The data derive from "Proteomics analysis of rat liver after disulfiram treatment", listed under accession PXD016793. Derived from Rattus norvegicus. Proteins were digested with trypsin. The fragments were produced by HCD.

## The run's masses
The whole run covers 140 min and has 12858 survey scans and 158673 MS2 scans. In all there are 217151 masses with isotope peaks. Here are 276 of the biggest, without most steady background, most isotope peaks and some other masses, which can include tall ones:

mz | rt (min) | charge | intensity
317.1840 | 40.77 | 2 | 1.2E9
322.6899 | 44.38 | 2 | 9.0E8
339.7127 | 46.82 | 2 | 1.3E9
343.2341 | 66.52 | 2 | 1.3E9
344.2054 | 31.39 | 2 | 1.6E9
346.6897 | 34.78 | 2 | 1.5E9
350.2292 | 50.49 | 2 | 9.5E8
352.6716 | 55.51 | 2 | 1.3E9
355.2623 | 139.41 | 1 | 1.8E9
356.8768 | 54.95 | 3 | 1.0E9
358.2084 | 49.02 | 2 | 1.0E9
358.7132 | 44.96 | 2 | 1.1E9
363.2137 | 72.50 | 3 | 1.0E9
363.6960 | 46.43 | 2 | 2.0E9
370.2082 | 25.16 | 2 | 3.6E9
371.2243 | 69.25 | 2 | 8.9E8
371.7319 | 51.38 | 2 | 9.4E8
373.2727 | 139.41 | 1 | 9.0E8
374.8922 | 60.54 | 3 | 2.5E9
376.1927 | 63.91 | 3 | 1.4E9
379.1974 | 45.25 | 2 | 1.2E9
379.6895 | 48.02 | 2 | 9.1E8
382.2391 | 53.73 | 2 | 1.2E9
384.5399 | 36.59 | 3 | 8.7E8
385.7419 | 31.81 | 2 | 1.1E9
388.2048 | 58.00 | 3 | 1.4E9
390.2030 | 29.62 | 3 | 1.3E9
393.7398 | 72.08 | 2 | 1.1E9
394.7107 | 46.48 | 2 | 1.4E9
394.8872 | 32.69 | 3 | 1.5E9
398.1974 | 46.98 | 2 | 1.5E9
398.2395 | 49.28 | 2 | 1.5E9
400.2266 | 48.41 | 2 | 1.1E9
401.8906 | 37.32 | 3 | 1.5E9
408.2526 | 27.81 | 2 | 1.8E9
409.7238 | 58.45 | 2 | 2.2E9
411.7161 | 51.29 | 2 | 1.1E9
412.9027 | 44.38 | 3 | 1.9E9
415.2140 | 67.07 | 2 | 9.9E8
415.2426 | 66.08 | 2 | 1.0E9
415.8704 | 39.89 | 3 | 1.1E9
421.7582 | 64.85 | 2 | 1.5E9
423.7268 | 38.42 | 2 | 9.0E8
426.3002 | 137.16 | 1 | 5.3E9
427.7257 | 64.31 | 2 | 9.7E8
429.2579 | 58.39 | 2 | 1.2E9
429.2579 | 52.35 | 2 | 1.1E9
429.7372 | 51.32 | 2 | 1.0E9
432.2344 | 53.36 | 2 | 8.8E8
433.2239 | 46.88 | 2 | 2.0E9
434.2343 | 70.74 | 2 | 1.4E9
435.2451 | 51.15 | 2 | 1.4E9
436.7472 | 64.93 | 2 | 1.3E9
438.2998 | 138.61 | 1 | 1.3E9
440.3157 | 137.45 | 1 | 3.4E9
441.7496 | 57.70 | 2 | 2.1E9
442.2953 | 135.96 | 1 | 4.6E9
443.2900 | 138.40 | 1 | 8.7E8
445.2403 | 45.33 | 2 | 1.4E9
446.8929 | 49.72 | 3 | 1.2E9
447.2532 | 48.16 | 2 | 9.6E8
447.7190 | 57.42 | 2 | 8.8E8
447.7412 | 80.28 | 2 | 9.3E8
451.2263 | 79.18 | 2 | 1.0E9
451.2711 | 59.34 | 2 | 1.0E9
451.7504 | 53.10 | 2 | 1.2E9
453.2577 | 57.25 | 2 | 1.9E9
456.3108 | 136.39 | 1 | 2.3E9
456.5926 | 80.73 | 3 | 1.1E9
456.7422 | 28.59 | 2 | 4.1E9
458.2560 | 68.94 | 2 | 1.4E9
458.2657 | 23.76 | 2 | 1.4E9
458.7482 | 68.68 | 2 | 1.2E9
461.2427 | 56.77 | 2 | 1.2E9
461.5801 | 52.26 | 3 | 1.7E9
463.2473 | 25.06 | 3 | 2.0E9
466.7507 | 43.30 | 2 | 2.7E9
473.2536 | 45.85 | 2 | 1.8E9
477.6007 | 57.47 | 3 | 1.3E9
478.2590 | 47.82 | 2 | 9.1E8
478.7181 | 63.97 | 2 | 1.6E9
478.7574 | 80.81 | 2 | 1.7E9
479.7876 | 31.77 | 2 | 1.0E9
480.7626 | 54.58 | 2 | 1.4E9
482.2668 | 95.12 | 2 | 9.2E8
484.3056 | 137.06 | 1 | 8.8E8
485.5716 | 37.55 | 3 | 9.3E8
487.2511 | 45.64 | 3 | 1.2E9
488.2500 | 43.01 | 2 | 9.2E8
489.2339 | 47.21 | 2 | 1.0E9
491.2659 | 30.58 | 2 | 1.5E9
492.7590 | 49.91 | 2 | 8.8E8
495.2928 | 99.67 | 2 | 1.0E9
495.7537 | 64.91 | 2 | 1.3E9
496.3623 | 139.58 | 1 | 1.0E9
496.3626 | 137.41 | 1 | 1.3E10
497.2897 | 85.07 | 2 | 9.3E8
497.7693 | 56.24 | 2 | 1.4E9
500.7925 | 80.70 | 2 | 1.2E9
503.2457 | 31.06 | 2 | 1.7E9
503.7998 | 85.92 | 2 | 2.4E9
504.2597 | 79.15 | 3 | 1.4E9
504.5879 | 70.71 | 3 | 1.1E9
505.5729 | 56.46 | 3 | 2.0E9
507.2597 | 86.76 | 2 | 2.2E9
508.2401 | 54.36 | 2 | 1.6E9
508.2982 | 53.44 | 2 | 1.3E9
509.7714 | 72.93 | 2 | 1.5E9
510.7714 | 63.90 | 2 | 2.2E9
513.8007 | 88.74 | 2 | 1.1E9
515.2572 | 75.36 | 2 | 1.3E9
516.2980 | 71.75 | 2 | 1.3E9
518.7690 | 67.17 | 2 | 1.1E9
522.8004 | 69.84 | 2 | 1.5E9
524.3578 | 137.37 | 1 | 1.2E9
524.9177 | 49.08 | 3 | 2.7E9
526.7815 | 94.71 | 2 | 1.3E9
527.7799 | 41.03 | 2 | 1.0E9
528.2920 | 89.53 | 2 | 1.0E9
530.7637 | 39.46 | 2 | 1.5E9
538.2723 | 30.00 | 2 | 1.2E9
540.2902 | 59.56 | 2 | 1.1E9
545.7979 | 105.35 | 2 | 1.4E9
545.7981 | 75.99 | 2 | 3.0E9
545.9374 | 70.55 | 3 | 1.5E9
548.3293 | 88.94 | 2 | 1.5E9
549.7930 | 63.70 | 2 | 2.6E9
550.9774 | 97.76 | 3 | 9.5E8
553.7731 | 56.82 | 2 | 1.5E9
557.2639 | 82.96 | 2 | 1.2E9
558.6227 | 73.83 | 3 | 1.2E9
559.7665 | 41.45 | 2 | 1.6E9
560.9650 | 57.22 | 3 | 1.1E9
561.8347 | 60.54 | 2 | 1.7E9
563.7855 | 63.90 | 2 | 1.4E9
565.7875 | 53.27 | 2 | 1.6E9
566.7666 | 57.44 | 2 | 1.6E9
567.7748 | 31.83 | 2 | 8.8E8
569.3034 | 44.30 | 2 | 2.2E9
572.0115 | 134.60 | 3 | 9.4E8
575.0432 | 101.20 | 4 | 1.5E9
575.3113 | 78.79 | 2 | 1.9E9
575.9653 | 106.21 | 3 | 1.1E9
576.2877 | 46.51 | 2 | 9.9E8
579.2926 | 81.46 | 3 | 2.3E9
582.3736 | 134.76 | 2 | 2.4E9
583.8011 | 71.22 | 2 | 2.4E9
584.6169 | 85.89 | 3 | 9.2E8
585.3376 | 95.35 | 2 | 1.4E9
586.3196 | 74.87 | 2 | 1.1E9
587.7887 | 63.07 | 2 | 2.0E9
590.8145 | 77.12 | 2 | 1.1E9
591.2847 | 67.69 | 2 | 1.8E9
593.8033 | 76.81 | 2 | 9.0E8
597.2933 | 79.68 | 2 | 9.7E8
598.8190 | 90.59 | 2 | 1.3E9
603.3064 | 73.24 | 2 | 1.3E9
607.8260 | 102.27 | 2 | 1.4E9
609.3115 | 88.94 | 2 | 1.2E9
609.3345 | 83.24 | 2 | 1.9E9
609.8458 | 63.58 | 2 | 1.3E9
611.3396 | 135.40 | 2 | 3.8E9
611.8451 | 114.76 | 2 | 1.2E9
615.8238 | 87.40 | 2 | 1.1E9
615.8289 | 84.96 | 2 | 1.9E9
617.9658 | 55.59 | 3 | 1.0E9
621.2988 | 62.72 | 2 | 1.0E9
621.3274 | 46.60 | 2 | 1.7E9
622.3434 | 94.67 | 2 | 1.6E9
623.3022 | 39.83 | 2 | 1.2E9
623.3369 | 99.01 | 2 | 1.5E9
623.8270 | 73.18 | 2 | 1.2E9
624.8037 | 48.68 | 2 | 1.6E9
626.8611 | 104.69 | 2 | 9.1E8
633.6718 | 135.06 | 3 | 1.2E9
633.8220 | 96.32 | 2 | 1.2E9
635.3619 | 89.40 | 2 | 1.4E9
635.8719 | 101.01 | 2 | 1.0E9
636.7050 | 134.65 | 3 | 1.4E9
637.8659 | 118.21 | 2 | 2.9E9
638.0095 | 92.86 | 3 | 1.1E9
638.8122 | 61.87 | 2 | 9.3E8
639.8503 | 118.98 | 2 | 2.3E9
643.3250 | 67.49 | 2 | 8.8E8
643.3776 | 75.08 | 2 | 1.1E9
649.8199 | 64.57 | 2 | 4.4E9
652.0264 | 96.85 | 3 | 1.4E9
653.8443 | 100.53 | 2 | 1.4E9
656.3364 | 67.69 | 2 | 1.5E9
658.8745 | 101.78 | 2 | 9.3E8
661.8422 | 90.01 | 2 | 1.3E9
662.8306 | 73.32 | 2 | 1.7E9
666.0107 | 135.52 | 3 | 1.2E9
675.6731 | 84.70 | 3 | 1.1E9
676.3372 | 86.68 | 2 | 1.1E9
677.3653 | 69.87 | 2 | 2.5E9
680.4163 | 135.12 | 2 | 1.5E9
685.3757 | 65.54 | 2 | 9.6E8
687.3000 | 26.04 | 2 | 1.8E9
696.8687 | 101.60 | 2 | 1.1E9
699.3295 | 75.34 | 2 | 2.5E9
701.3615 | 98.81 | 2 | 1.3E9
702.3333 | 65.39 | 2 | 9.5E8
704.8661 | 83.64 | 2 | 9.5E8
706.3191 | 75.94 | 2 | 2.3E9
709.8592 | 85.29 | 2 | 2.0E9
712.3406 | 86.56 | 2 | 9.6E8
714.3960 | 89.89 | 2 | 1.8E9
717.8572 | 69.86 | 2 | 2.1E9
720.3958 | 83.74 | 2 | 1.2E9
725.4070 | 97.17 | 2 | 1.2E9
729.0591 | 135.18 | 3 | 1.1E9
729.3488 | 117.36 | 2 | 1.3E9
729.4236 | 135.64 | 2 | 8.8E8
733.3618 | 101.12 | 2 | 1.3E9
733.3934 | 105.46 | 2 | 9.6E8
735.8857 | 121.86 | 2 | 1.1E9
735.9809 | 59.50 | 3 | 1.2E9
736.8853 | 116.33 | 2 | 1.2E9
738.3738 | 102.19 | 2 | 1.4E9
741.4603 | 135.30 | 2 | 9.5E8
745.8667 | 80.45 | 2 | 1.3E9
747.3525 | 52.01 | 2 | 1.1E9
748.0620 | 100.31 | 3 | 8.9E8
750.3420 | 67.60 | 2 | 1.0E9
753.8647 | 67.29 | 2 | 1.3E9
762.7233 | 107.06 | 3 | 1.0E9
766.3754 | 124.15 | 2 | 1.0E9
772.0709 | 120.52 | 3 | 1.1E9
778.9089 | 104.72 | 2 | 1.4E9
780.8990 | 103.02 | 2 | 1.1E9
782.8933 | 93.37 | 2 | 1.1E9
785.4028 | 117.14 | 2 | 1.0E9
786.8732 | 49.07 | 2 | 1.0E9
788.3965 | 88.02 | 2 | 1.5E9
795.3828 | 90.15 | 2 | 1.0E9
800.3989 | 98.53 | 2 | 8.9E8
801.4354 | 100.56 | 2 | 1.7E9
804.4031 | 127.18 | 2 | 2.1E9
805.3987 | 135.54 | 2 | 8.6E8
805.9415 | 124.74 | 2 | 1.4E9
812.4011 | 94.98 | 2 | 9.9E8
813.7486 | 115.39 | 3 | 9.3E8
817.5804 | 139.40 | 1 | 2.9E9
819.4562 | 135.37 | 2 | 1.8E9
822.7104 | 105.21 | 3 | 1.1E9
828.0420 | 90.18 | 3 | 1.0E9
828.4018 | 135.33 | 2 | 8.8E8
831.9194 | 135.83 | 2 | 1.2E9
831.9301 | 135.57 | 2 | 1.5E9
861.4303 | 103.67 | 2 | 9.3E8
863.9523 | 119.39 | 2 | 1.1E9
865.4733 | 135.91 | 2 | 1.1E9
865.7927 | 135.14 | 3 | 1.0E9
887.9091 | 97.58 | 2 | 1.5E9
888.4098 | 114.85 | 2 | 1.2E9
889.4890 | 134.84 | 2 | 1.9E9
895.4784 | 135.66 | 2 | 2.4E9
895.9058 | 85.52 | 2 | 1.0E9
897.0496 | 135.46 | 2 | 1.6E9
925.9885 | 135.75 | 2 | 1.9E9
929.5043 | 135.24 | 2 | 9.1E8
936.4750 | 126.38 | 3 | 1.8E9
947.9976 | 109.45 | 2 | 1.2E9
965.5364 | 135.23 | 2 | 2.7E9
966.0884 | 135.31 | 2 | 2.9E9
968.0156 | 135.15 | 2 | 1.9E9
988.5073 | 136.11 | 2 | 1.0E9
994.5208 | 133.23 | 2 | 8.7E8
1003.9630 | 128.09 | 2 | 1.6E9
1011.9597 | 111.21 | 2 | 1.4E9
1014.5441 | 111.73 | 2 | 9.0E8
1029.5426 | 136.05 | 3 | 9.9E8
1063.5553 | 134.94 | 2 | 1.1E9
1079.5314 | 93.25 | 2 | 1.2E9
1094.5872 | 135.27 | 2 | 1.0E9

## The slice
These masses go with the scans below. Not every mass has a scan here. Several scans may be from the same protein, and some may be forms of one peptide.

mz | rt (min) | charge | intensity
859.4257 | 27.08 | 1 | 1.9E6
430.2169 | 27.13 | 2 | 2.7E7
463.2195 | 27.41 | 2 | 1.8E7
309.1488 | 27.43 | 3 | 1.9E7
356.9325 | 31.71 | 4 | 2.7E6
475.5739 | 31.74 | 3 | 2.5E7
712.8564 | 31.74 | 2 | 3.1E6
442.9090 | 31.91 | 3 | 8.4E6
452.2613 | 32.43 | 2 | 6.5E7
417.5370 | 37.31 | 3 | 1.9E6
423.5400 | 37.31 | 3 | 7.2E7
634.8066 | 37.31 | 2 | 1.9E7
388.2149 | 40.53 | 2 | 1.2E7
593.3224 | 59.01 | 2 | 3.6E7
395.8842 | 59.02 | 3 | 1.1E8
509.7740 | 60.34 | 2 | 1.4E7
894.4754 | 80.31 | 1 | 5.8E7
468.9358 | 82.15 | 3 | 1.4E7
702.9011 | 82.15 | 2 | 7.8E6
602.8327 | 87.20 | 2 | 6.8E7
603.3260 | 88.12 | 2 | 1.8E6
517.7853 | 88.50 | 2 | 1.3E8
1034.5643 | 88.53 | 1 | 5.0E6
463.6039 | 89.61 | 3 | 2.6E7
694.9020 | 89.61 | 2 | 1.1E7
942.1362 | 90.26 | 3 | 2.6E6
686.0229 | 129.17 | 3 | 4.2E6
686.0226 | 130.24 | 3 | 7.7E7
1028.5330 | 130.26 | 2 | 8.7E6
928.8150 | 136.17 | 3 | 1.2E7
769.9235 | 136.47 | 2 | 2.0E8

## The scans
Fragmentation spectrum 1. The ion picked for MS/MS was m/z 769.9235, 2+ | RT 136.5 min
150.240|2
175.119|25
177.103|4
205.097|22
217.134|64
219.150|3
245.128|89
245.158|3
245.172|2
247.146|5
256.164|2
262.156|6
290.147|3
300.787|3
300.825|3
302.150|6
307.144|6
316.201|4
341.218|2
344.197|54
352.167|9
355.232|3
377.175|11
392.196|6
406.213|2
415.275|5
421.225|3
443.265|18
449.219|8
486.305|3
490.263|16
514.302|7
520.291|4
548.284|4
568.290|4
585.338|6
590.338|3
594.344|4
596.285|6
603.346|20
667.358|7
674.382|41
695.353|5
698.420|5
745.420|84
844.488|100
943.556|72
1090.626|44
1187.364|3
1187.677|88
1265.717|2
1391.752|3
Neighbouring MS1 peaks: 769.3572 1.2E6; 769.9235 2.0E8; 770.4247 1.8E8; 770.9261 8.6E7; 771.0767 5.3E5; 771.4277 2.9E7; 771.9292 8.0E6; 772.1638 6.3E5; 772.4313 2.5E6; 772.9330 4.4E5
Suggested sequence: FGFPFVVAALLSDR
Est. probability: 99%
Annotation: 175.119 (y1), 290.147 (y2), 377.175 (y3), 490.263 (y4), 603.346 (y5), 674.382 (y6), 745.420 (y7), 844.488 (y8), 943.556 (y9), 1090.626 (y10), 1187.677 (y11), 594.344 (y11 2+), 1391.752 (y13), 205.097 (b2), 352.167 (b3), 449.219 (b4), 596.285 (b5), 695.353 (b6), 585.338 (y5-H2O), 177.103 (a2), 421.225 (a4), 568.290 (a5), 667.358 (a6), 217.134 (internal-FP-CO), 219.150 (internal-FV-CO), 245.128 (internal-FP), 247.146 (internal-FV), 256.164 (internal-AAL), 302.150 (internal-GFP), 341.218 (internal-VVAA), 344.197 (internal-PFV), 355.232 (internal-VAAL), 392.196 (internal-FPF), 443.265 (internal-PFVV), 514.302 (internal-PFVVA)

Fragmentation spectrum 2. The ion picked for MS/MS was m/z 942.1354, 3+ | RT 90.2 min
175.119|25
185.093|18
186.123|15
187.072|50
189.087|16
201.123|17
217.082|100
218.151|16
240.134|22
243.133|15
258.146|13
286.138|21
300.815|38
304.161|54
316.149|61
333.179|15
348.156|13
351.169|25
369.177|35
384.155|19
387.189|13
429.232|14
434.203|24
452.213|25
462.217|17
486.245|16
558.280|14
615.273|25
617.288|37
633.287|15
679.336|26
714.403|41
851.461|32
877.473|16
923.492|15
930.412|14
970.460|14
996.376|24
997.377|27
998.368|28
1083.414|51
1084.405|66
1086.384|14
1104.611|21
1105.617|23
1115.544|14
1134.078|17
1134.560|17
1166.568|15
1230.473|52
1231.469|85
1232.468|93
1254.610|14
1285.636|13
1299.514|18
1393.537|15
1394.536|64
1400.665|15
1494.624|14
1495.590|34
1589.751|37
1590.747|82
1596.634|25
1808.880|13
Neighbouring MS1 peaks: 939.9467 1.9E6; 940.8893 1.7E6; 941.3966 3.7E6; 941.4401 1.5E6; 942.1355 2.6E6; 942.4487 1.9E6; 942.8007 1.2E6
Suggested sequence: SEVLESLNKDAVNEEESVHWQRPK selected as M+1
Est. probability: 90%
Annotation: 714.403 (y5), 851.461 (y6), 1254.610 (y21 2+), 217.082 (b2), 316.149 (b3), 429.232 (b4), 558.280 (b5), 1115.544 (b10), 189.087 (a2)

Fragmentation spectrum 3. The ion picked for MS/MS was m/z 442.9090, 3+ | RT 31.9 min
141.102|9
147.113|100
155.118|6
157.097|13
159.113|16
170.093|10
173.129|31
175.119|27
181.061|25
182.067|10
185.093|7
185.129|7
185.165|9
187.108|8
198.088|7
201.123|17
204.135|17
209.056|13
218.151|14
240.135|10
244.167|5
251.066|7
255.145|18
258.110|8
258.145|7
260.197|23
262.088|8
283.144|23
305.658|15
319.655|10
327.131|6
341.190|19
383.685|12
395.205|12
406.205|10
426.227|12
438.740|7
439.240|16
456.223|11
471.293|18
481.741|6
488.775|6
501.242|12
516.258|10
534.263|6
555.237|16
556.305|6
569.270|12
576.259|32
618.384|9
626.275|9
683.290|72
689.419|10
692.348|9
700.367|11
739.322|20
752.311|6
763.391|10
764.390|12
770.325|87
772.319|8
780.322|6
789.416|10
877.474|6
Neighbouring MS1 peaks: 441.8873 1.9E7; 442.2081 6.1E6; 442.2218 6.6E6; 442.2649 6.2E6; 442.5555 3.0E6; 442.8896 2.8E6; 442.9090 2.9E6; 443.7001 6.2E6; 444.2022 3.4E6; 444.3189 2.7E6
Suggested sequence: REQSHAGLTSLK
Est. probability: 99%
Annotation: 147.113 (y1), 260.197 (y2), 618.384 (y6), 689.419 (y7), 501.242 (b4), 319.655 (b5 2+), 383.685 (b7 2+), 534.263 (b10 2+), 481.741 (b9-H2O 2+)
Probable second peptide in the scan: LSGAC[+57.0215]GYR, charge 2, m/z 442.21; its peaks: 175.119 (y1), 201.123 (b2), 258.145 (b3), 395.205 (y3), 555.237 (y4), 626.275 (y5), 683.290 (y6), 770.325 (y7)

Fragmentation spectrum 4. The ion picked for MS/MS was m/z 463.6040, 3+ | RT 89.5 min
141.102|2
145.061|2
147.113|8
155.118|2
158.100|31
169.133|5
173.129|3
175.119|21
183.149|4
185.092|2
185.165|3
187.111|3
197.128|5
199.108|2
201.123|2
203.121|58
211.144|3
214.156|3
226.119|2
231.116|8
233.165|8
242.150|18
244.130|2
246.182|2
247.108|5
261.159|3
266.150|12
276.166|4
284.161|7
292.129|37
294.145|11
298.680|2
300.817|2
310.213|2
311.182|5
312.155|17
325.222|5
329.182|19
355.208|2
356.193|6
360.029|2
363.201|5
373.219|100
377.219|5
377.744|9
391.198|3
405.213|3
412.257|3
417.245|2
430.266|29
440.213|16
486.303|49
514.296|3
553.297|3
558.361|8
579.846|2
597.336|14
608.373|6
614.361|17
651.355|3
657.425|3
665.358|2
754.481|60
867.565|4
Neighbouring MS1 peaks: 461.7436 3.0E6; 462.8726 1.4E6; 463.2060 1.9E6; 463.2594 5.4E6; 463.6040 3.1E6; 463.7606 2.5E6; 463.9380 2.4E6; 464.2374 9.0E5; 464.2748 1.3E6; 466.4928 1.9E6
Suggested sequence: MVSGFIPVKPSVK
Est. probability: 99%
Annotation: 147.113 (y1), 246.182 (y2), 430.266 (y4), 558.361 (y5), 657.425 (y6), 754.481 (y7), 377.744 (y7 2+), 867.565 (y8), 579.846 (y11 2+), 231.116 (b2), 412.257 (y4-H2O), 203.121 (a2), 226.119 (internal-VSG-H2O), 244.130 (internal-VSG), 266.150 (internal-PSV-H2O), 284.161 (internal-PSV), 292.129 (internal-SGF), 310.213 (internal-IPV), 325.222 (internal-PVK), 391.198 (internal-VSGF), 405.213 (internal-SGFI), 608.373 (internal-PVKPSV)

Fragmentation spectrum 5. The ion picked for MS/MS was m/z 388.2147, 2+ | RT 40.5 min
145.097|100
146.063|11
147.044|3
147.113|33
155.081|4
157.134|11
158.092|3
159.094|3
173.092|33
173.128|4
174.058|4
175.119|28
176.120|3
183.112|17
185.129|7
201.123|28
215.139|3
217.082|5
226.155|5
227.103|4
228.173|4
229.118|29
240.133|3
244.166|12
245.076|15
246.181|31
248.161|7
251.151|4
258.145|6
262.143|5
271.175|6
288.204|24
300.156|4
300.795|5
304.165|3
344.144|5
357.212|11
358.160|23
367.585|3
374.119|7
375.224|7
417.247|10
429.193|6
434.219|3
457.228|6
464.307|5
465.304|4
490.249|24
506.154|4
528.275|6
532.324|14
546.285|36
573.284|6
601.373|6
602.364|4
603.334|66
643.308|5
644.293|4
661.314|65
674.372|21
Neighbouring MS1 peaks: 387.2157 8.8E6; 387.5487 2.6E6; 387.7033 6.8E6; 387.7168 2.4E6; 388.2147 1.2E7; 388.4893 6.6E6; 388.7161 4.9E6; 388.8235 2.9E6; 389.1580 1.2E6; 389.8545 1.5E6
Suggested sequence: TALDEVK
Est. probability: 99%
Annotation: 147.113 (y1), 246.181 (y2), 375.224 (y3), 490.249 (y4), 603.334 (y5), 674.372 (y6), 173.092 (b2), 228.173 (y2-H2O), 357.212 (y3-H2O), 155.081 (b2-H2O), 145.097 (a2), 157.134 (internal-AL-CO), 185.129 (internal-AL), 201.123 (internal-LD-CO), 217.082 (internal-DE-CO), 229.118 (internal-LD), 245.076 (internal-DE), 300.156 (internal-ALD), 344.144 (internal-DEV), 358.160 (internal-LDE), 457.228 (internal-LDEV)

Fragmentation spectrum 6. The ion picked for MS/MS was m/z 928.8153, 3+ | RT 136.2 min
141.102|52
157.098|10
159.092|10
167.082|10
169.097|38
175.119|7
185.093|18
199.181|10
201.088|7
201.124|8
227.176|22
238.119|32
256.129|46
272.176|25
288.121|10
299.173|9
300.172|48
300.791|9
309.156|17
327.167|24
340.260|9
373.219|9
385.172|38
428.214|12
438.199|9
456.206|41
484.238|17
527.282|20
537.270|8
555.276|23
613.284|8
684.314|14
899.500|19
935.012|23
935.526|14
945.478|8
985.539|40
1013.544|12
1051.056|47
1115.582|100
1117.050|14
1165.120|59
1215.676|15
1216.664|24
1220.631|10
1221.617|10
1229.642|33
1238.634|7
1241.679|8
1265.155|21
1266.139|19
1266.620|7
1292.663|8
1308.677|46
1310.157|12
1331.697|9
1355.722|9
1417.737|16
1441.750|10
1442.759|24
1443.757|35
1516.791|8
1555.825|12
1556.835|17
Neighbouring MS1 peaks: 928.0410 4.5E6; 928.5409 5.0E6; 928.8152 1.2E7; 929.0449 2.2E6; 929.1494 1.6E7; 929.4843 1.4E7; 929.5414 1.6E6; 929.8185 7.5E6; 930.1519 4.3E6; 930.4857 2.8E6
Suggested sequence: APSAEVEMTAYVLLAYLTSASSRPTR
Est. probability: 90%
Annotation: 175.119 (y1), 373.219 (y3), 1238.634 (y11), 899.500 (y16 2+), 935.012 (y17 2+), 985.539 (y18 2+), 1051.056 (y19 2+), 1115.582 (y20 2+), 1165.120 (y21 2+), 1229.642 (y22 2+), 1265.155 (y23 2+), 1308.677 (y24 2+), 169.097 (b2), 256.129 (b3), 327.167 (b4), 456.206 (b5), 555.276 (b6), 684.314 (b7), 300.172 (y5-NH3 2+), 945.478 (y9-NH3), 1220.631 (y11-H2O), 1221.617 (y11-NH3), 1292.663 (y12-NH3), 238.119 (b3-H2O), 309.156 (b4-H2O), 438.199 (b5-H2O), 537.270 (b6-H2O), 141.102 (a2), 299.173 (a4), 428.214 (a5), 527.282 (a6), 157.098 (internal-PS-CO), 167.082 (internal-PS-H2O), 185.093 (internal-PS), 199.181 (internal-LL-CO), 201.088 (internal-AE), 227.176 (internal-LL), 288.121 (internal-SAE), 385.172 (internal-PSAE), 484.238 (internal-PSAEV), 613.284 (internal-PSAEVE)

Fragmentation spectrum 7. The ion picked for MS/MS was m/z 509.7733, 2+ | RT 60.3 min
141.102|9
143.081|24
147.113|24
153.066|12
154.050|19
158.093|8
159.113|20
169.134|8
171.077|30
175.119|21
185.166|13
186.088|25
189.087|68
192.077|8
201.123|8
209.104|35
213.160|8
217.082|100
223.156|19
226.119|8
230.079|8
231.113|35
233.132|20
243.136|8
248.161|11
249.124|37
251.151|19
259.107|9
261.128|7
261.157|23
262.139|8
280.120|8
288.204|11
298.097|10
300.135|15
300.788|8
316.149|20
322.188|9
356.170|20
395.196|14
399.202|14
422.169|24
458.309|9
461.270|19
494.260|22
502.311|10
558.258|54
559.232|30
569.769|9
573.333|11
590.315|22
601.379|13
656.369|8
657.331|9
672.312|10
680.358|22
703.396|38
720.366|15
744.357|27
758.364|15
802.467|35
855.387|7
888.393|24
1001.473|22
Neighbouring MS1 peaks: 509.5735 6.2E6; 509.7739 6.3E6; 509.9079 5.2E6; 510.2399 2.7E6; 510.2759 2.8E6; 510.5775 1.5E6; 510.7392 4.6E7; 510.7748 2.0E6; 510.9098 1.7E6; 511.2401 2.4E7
Suggested sequence: SEVLESLNK
Est. probability: 99%
Annotation: 147.113 (y1), 261.157 (y2), 461.270 (y4), 590.315 (y5), 703.396 (y6), 802.467 (y7), 217.082 (b2), 316.149 (b3), 189.087 (a2)
Probable second peptide in the scan: EFSVYM[+15.9949]TK, charge 2, m/z 510.74; its peaks: 248.161 (y2), 395.196 (y3), 558.258 (y4), 657.331 (y5), 744.357 (y6)

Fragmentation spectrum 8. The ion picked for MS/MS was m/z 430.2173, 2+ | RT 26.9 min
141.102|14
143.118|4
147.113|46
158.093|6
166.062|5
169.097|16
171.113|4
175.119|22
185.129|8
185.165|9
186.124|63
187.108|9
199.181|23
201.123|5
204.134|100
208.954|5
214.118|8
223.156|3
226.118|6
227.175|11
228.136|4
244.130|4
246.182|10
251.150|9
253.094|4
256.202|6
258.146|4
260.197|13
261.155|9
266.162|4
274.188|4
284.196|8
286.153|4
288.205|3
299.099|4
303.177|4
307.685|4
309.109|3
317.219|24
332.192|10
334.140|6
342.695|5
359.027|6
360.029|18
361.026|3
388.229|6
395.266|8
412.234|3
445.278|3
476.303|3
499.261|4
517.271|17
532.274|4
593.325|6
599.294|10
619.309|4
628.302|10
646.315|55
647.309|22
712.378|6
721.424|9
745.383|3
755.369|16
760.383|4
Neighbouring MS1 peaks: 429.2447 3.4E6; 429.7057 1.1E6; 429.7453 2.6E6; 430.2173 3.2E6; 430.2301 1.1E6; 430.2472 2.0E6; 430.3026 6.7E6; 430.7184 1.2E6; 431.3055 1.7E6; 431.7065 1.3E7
Suggested sequence: NVEENVR
Est. probability: 99%
Annotation: 175.119 (y1), 274.188 (y2), 388.229 (y3), 517.271 (y4), 646.315 (y5), 745.383 (y6), 214.118 (b2), 158.093 (y1-NH3), 499.261 (y4-H2O), 628.302 (y5-H2O), 186.124 (a2)

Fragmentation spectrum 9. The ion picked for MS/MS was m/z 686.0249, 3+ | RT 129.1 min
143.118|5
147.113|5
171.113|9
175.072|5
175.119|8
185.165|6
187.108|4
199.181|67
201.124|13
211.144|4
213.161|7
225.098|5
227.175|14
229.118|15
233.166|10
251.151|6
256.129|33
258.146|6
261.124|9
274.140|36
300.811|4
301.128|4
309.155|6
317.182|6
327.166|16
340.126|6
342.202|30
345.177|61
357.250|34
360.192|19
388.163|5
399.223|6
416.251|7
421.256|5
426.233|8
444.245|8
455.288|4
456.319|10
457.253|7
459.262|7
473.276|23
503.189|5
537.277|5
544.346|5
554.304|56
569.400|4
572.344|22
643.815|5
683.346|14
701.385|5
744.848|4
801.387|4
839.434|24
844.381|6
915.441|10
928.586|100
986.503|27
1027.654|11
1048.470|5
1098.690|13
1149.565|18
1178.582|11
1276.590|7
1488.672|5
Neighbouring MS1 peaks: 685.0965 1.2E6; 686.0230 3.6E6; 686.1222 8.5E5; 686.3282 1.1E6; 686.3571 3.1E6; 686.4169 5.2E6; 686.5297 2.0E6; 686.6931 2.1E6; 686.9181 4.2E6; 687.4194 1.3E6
Suggested sequence: LIDLLDSHYFGVEPPQGR
Est. probability: 99%
Annotation: 175.119 (y1), 457.253 (y4), 554.304 (y5), 683.346 (y6), 839.434 (y8), 986.503 (y9), 1149.565 (y10), 643.815 (y11 2+), 1488.672 (y13), 744.848 (y13 2+), 801.387 (y14 2+), 915.441 (y16 2+), 227.175 (b2), 342.202 (b3), 455.288 (b4), 537.277 (y5-NH3), 199.181 (a2), 340.126 (internal-DSH), 388.163 (internal-SHY), 503.189 (internal-DSHY)
Probable second peptide in the scan: SSVAVPYVIVPLK, charge 2, m/z 686.42; its peaks: 147.113 (y1), 175.072 (b2), 274.140 (b3), 345.177 (b4), 357.250 (y3), 444.245 (b5), 456.319 (y4), 569.400 (y5), 928.586 (y8), 1027.654 (y9), 1098.690 (y10)

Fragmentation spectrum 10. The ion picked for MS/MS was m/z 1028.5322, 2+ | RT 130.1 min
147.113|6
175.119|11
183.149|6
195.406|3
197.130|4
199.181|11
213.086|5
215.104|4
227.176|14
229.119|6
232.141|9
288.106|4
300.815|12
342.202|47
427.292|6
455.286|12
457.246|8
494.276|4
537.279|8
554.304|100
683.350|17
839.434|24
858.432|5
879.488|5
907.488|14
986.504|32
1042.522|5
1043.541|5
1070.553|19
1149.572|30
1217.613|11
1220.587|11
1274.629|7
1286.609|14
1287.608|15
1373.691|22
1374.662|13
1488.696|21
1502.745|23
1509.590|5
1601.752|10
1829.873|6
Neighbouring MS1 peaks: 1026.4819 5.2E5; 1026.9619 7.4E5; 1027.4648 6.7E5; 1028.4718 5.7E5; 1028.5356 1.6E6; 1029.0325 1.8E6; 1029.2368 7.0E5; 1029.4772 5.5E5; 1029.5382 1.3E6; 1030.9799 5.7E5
The same neutral mass as scan 9, in a different charge state. The peaks in common include scan 9's y1, y4, y5, y6, y8, y9, y10 and y13.
Suggested sequence: LIDLLDSHYFGVEPPQGR
Est. probability: 99%
Annotation: 175.119 (y1), 232.141 (y2), 457.246 (y4), 554.304 (y5), 683.350 (y6), 839.434 (y8), 986.504 (y9), 1149.572 (y10), 1286.609 (y11), 1488.696 (y13), 1601.752 (y14), 1829.873 (y16), 227.176 (b2), 342.202 (b3), 455.286 (b4), 907.488 (b8), 1070.553 (b9), 1217.613 (b10), 1274.629 (b11), 1373.691 (b12), 1502.745 (b13), 537.279 (y5-NH3), 199.181 (a2), 427.292 (a4), 879.488 (a8), 229.119 (internal-ID), 1287.608 (y11 isotope)

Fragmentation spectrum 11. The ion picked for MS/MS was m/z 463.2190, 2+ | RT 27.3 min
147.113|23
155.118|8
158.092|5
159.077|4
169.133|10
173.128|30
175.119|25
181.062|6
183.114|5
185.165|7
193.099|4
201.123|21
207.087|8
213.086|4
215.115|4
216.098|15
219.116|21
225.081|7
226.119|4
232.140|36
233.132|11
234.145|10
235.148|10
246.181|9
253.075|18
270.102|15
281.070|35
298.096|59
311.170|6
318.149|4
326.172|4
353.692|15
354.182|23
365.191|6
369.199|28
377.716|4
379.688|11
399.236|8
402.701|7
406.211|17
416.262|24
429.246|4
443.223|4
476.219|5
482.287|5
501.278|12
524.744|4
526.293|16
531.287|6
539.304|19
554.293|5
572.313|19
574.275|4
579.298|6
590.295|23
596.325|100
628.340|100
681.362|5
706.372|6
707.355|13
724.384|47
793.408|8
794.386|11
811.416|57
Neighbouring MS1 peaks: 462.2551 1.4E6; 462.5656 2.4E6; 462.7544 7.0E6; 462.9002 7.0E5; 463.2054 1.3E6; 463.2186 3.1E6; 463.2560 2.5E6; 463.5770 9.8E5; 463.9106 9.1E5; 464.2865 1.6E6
Suggested sequence: C[+57.0215]HPDLAGR
Est. probability: 99%
Annotation: 175.119 (y1), 232.140 (y2), 416.262 (y4), 531.287 (y5), 628.340 (y6), 298.096 (b2), 158.092 (y1-NH3), 215.115 (y2-NH3), 399.236 (y4-NH3), 270.102 (a2), 326.172 (internal-PDL)

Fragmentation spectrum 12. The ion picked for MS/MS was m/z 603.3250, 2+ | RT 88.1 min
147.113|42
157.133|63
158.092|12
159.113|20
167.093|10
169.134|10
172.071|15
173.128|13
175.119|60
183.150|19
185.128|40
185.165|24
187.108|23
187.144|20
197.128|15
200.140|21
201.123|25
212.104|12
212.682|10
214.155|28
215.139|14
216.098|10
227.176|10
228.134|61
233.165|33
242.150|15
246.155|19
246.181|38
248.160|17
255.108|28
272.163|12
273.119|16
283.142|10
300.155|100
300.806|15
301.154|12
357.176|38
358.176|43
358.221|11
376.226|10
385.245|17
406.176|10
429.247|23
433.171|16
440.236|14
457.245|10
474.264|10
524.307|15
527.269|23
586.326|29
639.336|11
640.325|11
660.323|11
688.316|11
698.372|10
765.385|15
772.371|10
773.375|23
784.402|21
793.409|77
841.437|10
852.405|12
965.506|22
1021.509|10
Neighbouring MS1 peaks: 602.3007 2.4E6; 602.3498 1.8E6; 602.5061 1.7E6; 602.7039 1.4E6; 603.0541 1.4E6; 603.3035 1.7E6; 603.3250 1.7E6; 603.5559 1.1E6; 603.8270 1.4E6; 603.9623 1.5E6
Suggested sequence: LADLPGN[+0.9840]YITK
Est. probability: 99%
Annotation: 147.113 (y1), 248.160 (y2), 524.307 (y4), 639.336 (y5), 793.409 (y7), 185.128 (b2), 300.155 (b3), 157.133 (a2), 272.163 (a3), 433.171 (internal-PGN[+0.9840]Y)

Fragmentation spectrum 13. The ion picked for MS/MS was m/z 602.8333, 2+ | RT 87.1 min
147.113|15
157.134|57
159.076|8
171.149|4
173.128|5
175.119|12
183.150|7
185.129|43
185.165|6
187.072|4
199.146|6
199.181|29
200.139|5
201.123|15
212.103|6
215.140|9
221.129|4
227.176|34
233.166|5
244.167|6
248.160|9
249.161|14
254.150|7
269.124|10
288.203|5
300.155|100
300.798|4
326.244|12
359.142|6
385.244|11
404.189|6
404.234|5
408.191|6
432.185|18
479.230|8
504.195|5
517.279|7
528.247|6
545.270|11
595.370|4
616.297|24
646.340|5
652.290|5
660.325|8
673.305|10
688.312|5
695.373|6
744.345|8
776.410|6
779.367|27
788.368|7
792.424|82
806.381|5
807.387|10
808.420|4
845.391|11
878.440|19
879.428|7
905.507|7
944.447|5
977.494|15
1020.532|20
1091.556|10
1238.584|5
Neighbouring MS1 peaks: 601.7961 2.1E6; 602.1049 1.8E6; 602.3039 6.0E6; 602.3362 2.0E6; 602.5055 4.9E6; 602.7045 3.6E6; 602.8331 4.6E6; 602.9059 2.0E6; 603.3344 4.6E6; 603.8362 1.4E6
Relative to scan 12, the neutral mass is about 0.98 Da lighter. The peaks in common include scan 12's b2, b3, y1 and y2. Shifted by that mass: that scan's y7 to 792.424.
Suggested sequence: LADLPGNYITK
Est. probability: 99%
Annotation: 147.113 (y1), 248.160 (y2), 695.373 (y6), 792.424 (y7), 905.507 (y8), 1020.532 (y9), 185.129 (b2), 300.155 (b3), 157.134 (a2), 159.076 (internal-AD-CO), 187.072 (internal-AD), 215.140 (internal-IT), 269.124 (internal-PGN), 432.185 (internal-PGNY), 545.270 (internal-PGNYI)

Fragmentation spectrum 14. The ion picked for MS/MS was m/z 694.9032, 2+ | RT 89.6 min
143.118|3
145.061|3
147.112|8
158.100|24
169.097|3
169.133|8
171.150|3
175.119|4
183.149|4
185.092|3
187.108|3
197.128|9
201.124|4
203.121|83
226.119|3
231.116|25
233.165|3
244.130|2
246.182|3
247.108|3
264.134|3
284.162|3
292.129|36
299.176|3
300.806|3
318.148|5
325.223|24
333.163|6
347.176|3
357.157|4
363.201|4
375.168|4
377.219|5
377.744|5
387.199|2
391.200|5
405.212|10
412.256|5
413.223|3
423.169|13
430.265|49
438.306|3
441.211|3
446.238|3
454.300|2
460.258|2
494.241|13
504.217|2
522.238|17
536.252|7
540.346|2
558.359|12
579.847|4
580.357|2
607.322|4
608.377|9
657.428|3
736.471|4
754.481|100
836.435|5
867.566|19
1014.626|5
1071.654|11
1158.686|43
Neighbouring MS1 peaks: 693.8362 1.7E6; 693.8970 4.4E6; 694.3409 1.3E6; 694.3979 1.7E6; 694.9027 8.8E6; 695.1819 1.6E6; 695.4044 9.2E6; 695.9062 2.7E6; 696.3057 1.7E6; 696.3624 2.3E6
Same neutral mass as scan 4, in a different charge state and at about the same time. Recurring here: that scan's y2, y4, y5, y6, y7, y7 2+, y8 and y11 2+.
Suggested sequence: MVSGFIPVKPSVK
Est. probability: 99%
Annotation: 147.112 (y1), 246.182 (y2), 430.265 (y4), 558.359 (y5), 657.428 (y6), 754.481 (y7), 377.744 (y7 2+), 867.566 (y8), 1014.626 (y9), 1071.654 (y10), 1158.686 (y11), 579.847 (y11 2+), 231.116 (b2), 318.148 (b3), 375.168 (b4), 522.238 (b5), 412.256 (y4-H2O), 540.346 (y5-H2O), 736.471 (y7-H2O), 357.157 (b4-H2O), 203.121 (a2), 347.176 (a4), 494.241 (a5), 145.061 (internal-SG), 169.097 (internal-VS-H2O), 169.133 (internal-PV-CO), 185.092 (internal-PS), 187.108 (internal-VS), 197.128 (internal-PV), 226.119 (internal-VSG-H2O), 244.130 (internal-VSG), 284.162 (internal-PSV), 292.129 (internal-SGF), 325.223 (internal-PVK), 391.200 (internal-VSGF), 405.212 (internal-SGFI), 438.306 (internal-IPVK), 608.377 (internal-PVKPSV)

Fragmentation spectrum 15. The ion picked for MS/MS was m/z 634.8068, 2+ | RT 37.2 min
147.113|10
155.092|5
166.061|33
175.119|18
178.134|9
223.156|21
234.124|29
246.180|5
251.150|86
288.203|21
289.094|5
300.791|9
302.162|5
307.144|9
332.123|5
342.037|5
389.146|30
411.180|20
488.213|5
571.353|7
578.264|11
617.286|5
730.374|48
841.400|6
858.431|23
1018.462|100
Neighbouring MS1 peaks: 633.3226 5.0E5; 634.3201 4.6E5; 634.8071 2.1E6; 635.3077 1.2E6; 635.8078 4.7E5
Suggested sequence: LHC[+57.0215]QPESELR
Est. probability: 99%
Annotation: 175.119 (y1), 288.203 (y2), 730.374 (y6), 858.431 (y7), 1018.462 (y8), 578.264 (y9 2+), 251.150 (b2), 411.180 (b3), 841.400 (y7-NH3), 223.156 (a2), 289.094 (internal-C[+57.0215]Q)

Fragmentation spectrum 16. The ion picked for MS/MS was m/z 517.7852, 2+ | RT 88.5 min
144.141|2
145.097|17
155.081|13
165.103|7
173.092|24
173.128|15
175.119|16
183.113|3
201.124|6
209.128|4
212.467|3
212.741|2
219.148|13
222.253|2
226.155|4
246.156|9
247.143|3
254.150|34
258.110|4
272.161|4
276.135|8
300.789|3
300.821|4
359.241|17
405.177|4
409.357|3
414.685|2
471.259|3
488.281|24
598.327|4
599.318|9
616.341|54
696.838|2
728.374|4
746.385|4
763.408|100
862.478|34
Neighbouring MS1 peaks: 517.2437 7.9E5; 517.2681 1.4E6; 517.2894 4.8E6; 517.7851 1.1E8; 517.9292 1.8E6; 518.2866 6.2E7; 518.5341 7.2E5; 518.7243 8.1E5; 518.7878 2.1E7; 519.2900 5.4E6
Suggested sequence: ATVFQELAR
Est. probability: 99%
Annotation: 175.119 (y1), 246.156 (y2), 359.241 (y3), 488.281 (y4), 616.341 (y5), 763.408 (y6), 862.478 (y7), 173.092 (b2), 272.161 (b3), 471.259 (y4-NH3), 598.327 (y5-H2O), 599.318 (y5-NH3), 746.385 (y6-NH3), 155.081 (b2-H2O), 254.150 (b3-H2O), 145.097 (a2), 173.128 (internal-TV-CO), 183.113 (internal-TV-H2O), 201.124 (internal-TV), 219.148 (internal-VF-CO), 247.143 (internal-VF), 258.110 (internal-QE), 276.135 (internal-FQ), 405.177 (internal-FQE)

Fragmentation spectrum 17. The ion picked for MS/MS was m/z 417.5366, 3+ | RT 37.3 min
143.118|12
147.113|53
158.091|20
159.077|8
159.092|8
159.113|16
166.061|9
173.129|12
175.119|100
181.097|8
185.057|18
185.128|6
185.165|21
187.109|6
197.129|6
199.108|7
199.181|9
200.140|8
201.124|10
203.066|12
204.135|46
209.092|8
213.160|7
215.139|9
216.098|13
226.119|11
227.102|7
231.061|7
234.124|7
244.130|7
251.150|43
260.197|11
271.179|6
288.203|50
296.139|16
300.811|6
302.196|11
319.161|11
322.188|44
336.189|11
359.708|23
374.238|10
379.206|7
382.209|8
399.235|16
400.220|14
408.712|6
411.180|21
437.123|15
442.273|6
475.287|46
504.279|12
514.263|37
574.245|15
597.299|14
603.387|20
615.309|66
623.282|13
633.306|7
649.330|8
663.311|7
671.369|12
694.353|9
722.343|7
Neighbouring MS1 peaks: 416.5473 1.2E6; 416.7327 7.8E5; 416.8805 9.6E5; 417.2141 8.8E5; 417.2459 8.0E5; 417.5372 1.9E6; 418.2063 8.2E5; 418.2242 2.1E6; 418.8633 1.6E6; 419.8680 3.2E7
Compared with scan 15, the neutral mass is about 18.01 Da lighter. Shared peaks include scan 15's b2, b3, y1 and y2.
Suggested sequence: LHC[+57.0215]QPE[-18.0106]SELR
Est. probability: 85%
Runners-up: something unlisted (prob. 15%)
Annotation: 175.119 (y1), 288.203 (y2), 504.279 (y4), 615.309 (y5), 251.150 (b2), 411.180 (b3), 158.091 (y1-NH3), 271.179 (y2-NH3), 399.235 (y3-H2O), 400.220 (y3-NH3), 244.130 (y4-NH3 2+), 597.299 (y5-H2O), 694.353 (y6-H2O)

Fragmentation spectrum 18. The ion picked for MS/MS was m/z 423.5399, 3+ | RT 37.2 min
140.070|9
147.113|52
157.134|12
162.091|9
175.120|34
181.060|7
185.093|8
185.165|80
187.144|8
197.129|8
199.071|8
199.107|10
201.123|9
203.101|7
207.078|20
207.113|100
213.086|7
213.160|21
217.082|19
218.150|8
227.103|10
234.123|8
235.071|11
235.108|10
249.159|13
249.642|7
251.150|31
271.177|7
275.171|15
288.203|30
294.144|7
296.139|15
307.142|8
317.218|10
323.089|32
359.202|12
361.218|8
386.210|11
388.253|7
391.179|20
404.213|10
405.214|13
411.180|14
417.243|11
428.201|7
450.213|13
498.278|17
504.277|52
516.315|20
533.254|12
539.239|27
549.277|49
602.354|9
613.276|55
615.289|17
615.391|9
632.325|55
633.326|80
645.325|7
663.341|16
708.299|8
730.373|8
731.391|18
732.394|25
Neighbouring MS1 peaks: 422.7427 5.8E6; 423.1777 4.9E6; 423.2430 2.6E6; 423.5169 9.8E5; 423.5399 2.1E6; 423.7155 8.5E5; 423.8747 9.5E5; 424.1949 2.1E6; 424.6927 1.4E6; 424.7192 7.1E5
The same neutral mass as scan 15, at another charge and at about the same time. Shared peaks include that scan's b2, b3, y1, y2 and y6.
Suggested sequence: LHC[+57.0215]QPESELR
Est. probability: 99%
Annotation: 175.120 (y1), 288.203 (y2), 417.243 (y3), 504.277 (y4), 633.326 (y5), 730.373 (y6), 251.150 (b2), 411.180 (b3), 539.239 (b4), 271.177 (y2-NH3)

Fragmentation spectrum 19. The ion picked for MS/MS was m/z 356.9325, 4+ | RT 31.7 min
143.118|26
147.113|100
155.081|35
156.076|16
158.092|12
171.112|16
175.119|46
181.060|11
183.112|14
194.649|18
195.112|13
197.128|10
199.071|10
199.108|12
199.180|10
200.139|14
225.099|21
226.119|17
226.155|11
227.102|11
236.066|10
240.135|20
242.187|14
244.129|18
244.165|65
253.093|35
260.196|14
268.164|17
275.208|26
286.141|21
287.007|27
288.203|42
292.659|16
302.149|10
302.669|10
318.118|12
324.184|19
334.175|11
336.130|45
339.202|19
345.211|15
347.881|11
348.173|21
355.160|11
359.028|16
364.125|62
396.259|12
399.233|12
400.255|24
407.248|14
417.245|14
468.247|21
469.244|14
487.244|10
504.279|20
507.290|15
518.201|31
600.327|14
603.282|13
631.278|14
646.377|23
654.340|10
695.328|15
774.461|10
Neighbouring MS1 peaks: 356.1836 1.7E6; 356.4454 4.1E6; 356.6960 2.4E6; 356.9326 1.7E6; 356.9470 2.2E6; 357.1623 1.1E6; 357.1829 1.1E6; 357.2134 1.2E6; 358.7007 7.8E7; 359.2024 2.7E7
Against scan 15, this peptide measures about 156.10 Da heavier. Recurring here: that scan's y1 and y2. Shifted by that mass: scan 15's b2 to 407.248 (b3 here).
Suggested sequence: RLHC[+57.0215]QPESELR
Est. probability: 99%
Annotation: 175.119 (y1), 288.203 (y2), 417.245 (y3), 504.279 (y4), 407.248 (b3), 695.328 (b5), 348.173 (b5 2+), 158.092 (y1-NH3), 399.233 (y3-H2O), 487.244 (y4-NH3), 244.129 (y4-NH3 2+)

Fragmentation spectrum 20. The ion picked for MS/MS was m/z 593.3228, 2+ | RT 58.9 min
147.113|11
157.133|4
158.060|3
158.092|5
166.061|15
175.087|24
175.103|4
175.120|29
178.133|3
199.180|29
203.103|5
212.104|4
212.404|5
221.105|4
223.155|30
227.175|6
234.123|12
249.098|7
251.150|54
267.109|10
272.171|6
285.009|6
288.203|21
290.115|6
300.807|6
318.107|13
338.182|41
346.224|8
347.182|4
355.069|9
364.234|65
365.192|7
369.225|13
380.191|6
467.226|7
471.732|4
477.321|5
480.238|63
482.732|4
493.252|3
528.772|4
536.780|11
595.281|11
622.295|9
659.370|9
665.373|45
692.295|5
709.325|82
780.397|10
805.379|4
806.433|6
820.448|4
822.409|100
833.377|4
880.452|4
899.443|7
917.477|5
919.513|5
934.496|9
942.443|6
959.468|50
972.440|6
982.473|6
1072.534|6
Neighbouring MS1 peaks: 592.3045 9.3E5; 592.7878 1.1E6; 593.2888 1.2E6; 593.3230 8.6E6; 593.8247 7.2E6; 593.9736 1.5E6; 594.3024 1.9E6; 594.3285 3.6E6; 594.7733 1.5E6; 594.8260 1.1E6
Suggested sequence: LLHLNQEYR
Est. probability: 99%
Annotation: 175.120 (y1), 338.182 (y2), 467.226 (y3), 595.281 (y4), 709.325 (y5), 822.409 (y6), 959.468 (y7), 480.238 (y7 2+), 536.780 (y8 2+), 227.175 (b2), 364.234 (b3), 477.321 (b4), 158.092 (y1-NH3), 692.295 (y5-NH3), 805.379 (y6-NH3), 942.443 (y7-NH3), 346.224 (b3-H2O), 199.180 (a2), 223.155 (internal-LH-CO), 251.150 (internal-LH), 365.192 (internal-HLN), 493.252 (internal-HLNQ)

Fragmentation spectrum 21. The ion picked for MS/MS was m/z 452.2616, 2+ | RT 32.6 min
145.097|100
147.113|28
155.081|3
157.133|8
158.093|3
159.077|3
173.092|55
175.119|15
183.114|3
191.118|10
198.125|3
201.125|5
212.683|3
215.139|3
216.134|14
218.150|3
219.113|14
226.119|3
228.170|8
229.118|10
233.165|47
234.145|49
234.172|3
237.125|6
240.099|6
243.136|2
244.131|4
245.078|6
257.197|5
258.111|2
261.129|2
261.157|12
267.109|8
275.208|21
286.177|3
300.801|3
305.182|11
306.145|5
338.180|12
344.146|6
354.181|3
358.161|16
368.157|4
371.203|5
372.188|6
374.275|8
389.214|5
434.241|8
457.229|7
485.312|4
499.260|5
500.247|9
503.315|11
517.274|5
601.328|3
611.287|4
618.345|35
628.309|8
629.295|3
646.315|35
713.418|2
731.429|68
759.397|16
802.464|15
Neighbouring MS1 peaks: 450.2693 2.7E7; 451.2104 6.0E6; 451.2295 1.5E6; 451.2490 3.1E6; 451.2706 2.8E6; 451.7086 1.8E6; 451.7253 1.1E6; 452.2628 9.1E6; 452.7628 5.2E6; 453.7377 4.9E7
Relative to scan 5, this peptide measures about 128.09 Da heavier. Recurring here: that scan's b2 and y1. Moved by the same mass: that scan's y2 to 374.275 (y3 here), y3 to 503.315 (y4 here), y4 to 618.345 (y5 here), y5 to 731.429 (y6 here), y6 to 802.464 (y7 here).
Suggested sequence: TALDEVKK
Est. probability: 99%
Annotation: 147.113 (y1), 275.208 (y2), 374.275 (y3), 503.315 (y4), 618.345 (y5), 731.429 (y6), 802.464 (y7), 173.092 (b2), 286.177 (b3), 257.197 (y2-H2O), 485.312 (y4-H2O), 713.418 (y6-H2O), 155.081 (b2-H2O), 145.097 (a2), 201.125 (internal-LD-CO), 228.170 (internal-VK), 229.118 (internal-LD), 245.078 (internal-DE), 344.146 (internal-DEV), 358.161 (internal-LDE), 457.229 (internal-LDEV)

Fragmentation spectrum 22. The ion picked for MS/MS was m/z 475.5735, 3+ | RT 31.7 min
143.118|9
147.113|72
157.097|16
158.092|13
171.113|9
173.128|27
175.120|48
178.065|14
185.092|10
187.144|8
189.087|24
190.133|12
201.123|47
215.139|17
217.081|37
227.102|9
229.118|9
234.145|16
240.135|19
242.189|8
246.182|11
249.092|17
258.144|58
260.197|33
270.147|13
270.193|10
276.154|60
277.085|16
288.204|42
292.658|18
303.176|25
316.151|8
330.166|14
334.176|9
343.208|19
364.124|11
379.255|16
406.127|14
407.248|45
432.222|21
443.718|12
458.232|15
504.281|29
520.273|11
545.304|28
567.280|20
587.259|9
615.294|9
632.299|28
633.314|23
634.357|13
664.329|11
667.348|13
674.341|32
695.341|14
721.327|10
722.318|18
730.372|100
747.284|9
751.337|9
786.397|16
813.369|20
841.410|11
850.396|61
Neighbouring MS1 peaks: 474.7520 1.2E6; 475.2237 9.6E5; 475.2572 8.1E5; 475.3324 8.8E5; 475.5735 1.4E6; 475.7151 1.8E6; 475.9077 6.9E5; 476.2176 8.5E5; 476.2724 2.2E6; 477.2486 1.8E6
Same neutral mass as scan 19, at another charge and at about the same time. The peaks in common include that scan's b3, b5, y1, y2 and y4.
Suggested sequence: RLHC[+57.0215]QPESELR
Est. probability: 99%
Annotation: 175.120 (y1), 288.204 (y2), 504.281 (y4), 633.314 (y5), 730.372 (y6), 270.193 (b2), 407.248 (b3), 567.280 (b4), 695.341 (b5), 158.092 (y1-NH3), 841.410 (y7-NH3), 379.255 (a3), 667.348 (a5), 330.166 (internal-SEL)

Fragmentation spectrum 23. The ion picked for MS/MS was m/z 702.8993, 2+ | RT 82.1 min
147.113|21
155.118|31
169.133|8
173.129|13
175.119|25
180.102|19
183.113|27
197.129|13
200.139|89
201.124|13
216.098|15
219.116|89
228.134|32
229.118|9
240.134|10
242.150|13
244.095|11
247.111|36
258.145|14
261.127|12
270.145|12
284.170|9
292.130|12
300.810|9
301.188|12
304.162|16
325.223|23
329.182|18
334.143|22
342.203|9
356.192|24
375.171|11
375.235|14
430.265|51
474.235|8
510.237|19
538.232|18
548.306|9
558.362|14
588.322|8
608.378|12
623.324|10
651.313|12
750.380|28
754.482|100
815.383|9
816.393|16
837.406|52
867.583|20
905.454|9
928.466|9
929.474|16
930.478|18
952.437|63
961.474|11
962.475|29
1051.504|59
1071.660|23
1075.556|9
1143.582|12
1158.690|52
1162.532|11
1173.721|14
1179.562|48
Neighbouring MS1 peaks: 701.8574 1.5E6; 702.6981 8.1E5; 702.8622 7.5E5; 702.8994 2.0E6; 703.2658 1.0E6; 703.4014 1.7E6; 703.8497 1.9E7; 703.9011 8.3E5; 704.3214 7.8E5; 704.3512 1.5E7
Relative to scan 14, the neutral mass is about 15.99 Da heavier. Recurring here: scan 14's y1, y4, y5, y7, y10 and y11. Moved by the same mass: scan 14's b2 to 247.111, b3 to 334.143, b5 to 538.232.
Suggested sequence: M[+15.9949]VSGFIPVKPSVK
Est. probability: 99%
Annotation: 147.113 (y1), 430.265 (y4), 558.362 (y5), 754.482 (y7), 1071.660 (y10), 1158.690 (y11), 247.111 (b2), 334.143 (b3), 538.232 (b5), 651.313 (b6), 183.113 (b2-CH4SO), 270.145 (b3-CH4SO), 474.235 (b5-CH4SO), 219.116 (a2), 510.237 (a5), 623.324 (a6), 292.130 (internal-SGF), 325.223 (internal-PVK), 608.378 (internal-PVKPSV)
Probable second peptide in the scan: NIQVDSPYDISR, charge 2, m/z 703.85; its peaks: 175.119 (y1), 228.134 (b2), 356.192 (b3), 375.235 (y3), 750.380 (y6), 837.406 (y7), 952.437 (y8), 1051.504 (y9), 1179.562 (y10)

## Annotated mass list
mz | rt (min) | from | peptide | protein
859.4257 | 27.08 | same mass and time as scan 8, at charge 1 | NVEENVR | A1m
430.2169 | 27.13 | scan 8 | NVEENVR | A1m
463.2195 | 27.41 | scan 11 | C[+57.0215]HPDLAGR | Urad
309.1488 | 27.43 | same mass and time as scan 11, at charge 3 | C[+57.0215]HPDLAGR | Urad
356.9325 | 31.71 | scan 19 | RLHC[+57.0215]QPESELR | Urad
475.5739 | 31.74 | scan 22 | RLHC[+57.0215]QPESELR | Urad
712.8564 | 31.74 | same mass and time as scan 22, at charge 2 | RLHC[+57.0215]QPESELR | Urad
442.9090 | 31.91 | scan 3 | REQSHAGLTSLK | Urad
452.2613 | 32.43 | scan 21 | TALDEVKK | Urad
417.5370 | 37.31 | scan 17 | LHC[+57.0215]QPE[-18.0106]SELR | Urad
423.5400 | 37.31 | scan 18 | LHC[+57.0215]QPESELR | Urad
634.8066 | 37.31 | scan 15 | LHC[+57.0215]QPESELR | Urad
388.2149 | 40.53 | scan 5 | TALDEVK | Urad
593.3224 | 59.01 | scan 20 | LLHLNQEYR | Urad
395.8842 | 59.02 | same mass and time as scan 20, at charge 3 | LLHLNQEYR | Urad
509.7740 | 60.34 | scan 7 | SEVLESLNK | A1m
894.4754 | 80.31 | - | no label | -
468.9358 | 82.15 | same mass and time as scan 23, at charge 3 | M[+15.9949]VSGFIPVKPSVK | A1m
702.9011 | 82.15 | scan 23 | M[+15.9949]VSGFIPVKPSVK | A1m
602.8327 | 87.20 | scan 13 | LADLPGNYITK | A1m
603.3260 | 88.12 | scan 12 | LADLPGN[+0.9840]YITK | A1m
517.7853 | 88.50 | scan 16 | ATVFQELAR | Urad
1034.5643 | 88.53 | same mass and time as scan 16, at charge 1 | ATVFQELAR | Urad
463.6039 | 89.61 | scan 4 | MVSGFIPVKPSVK | A1m
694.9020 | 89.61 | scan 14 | MVSGFIPVKPSVK | A1m
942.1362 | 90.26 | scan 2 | SEVLESLNKDAVNEEESVHWQRPK selected as M+1 | A1m
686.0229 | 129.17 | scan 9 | LIDLLDSHYFGVEPPQGR | Urad
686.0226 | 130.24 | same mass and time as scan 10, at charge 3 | LIDLLDSHYFGVEPPQGR | Urad
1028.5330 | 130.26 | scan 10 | LIDLLDSHYFGVEPPQGR | Urad
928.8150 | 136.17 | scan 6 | APSAEVEMTAYVLLAYLTSASSRPTR | A1m
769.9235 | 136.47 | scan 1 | FGFPFVVAALLSDR | Urad

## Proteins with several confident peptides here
- Scans 1, 3, 5, 9, 10, 11, 15, 16, 17, 18, 19, 20, 21 and 22: 10 peptides of 2-oxo-4-hydroxy-4-carboxy-5-ureidoimidazoline decarboxylase (Urad, M0RCU5). These scans cover residues 66-73, 86-97, 104-112, 115-156 and 162-179 of its 214 residues.
- Scans 2, 4, 6, 7, 8, 12, 13, 14 and 23: 6 peptides of Alpha-1-macroglobulin (A1m, Q63041). These scans cover residues 1178-1208, 1219-1244, 1328-1338 and 1409-1421 of its 1500 residues.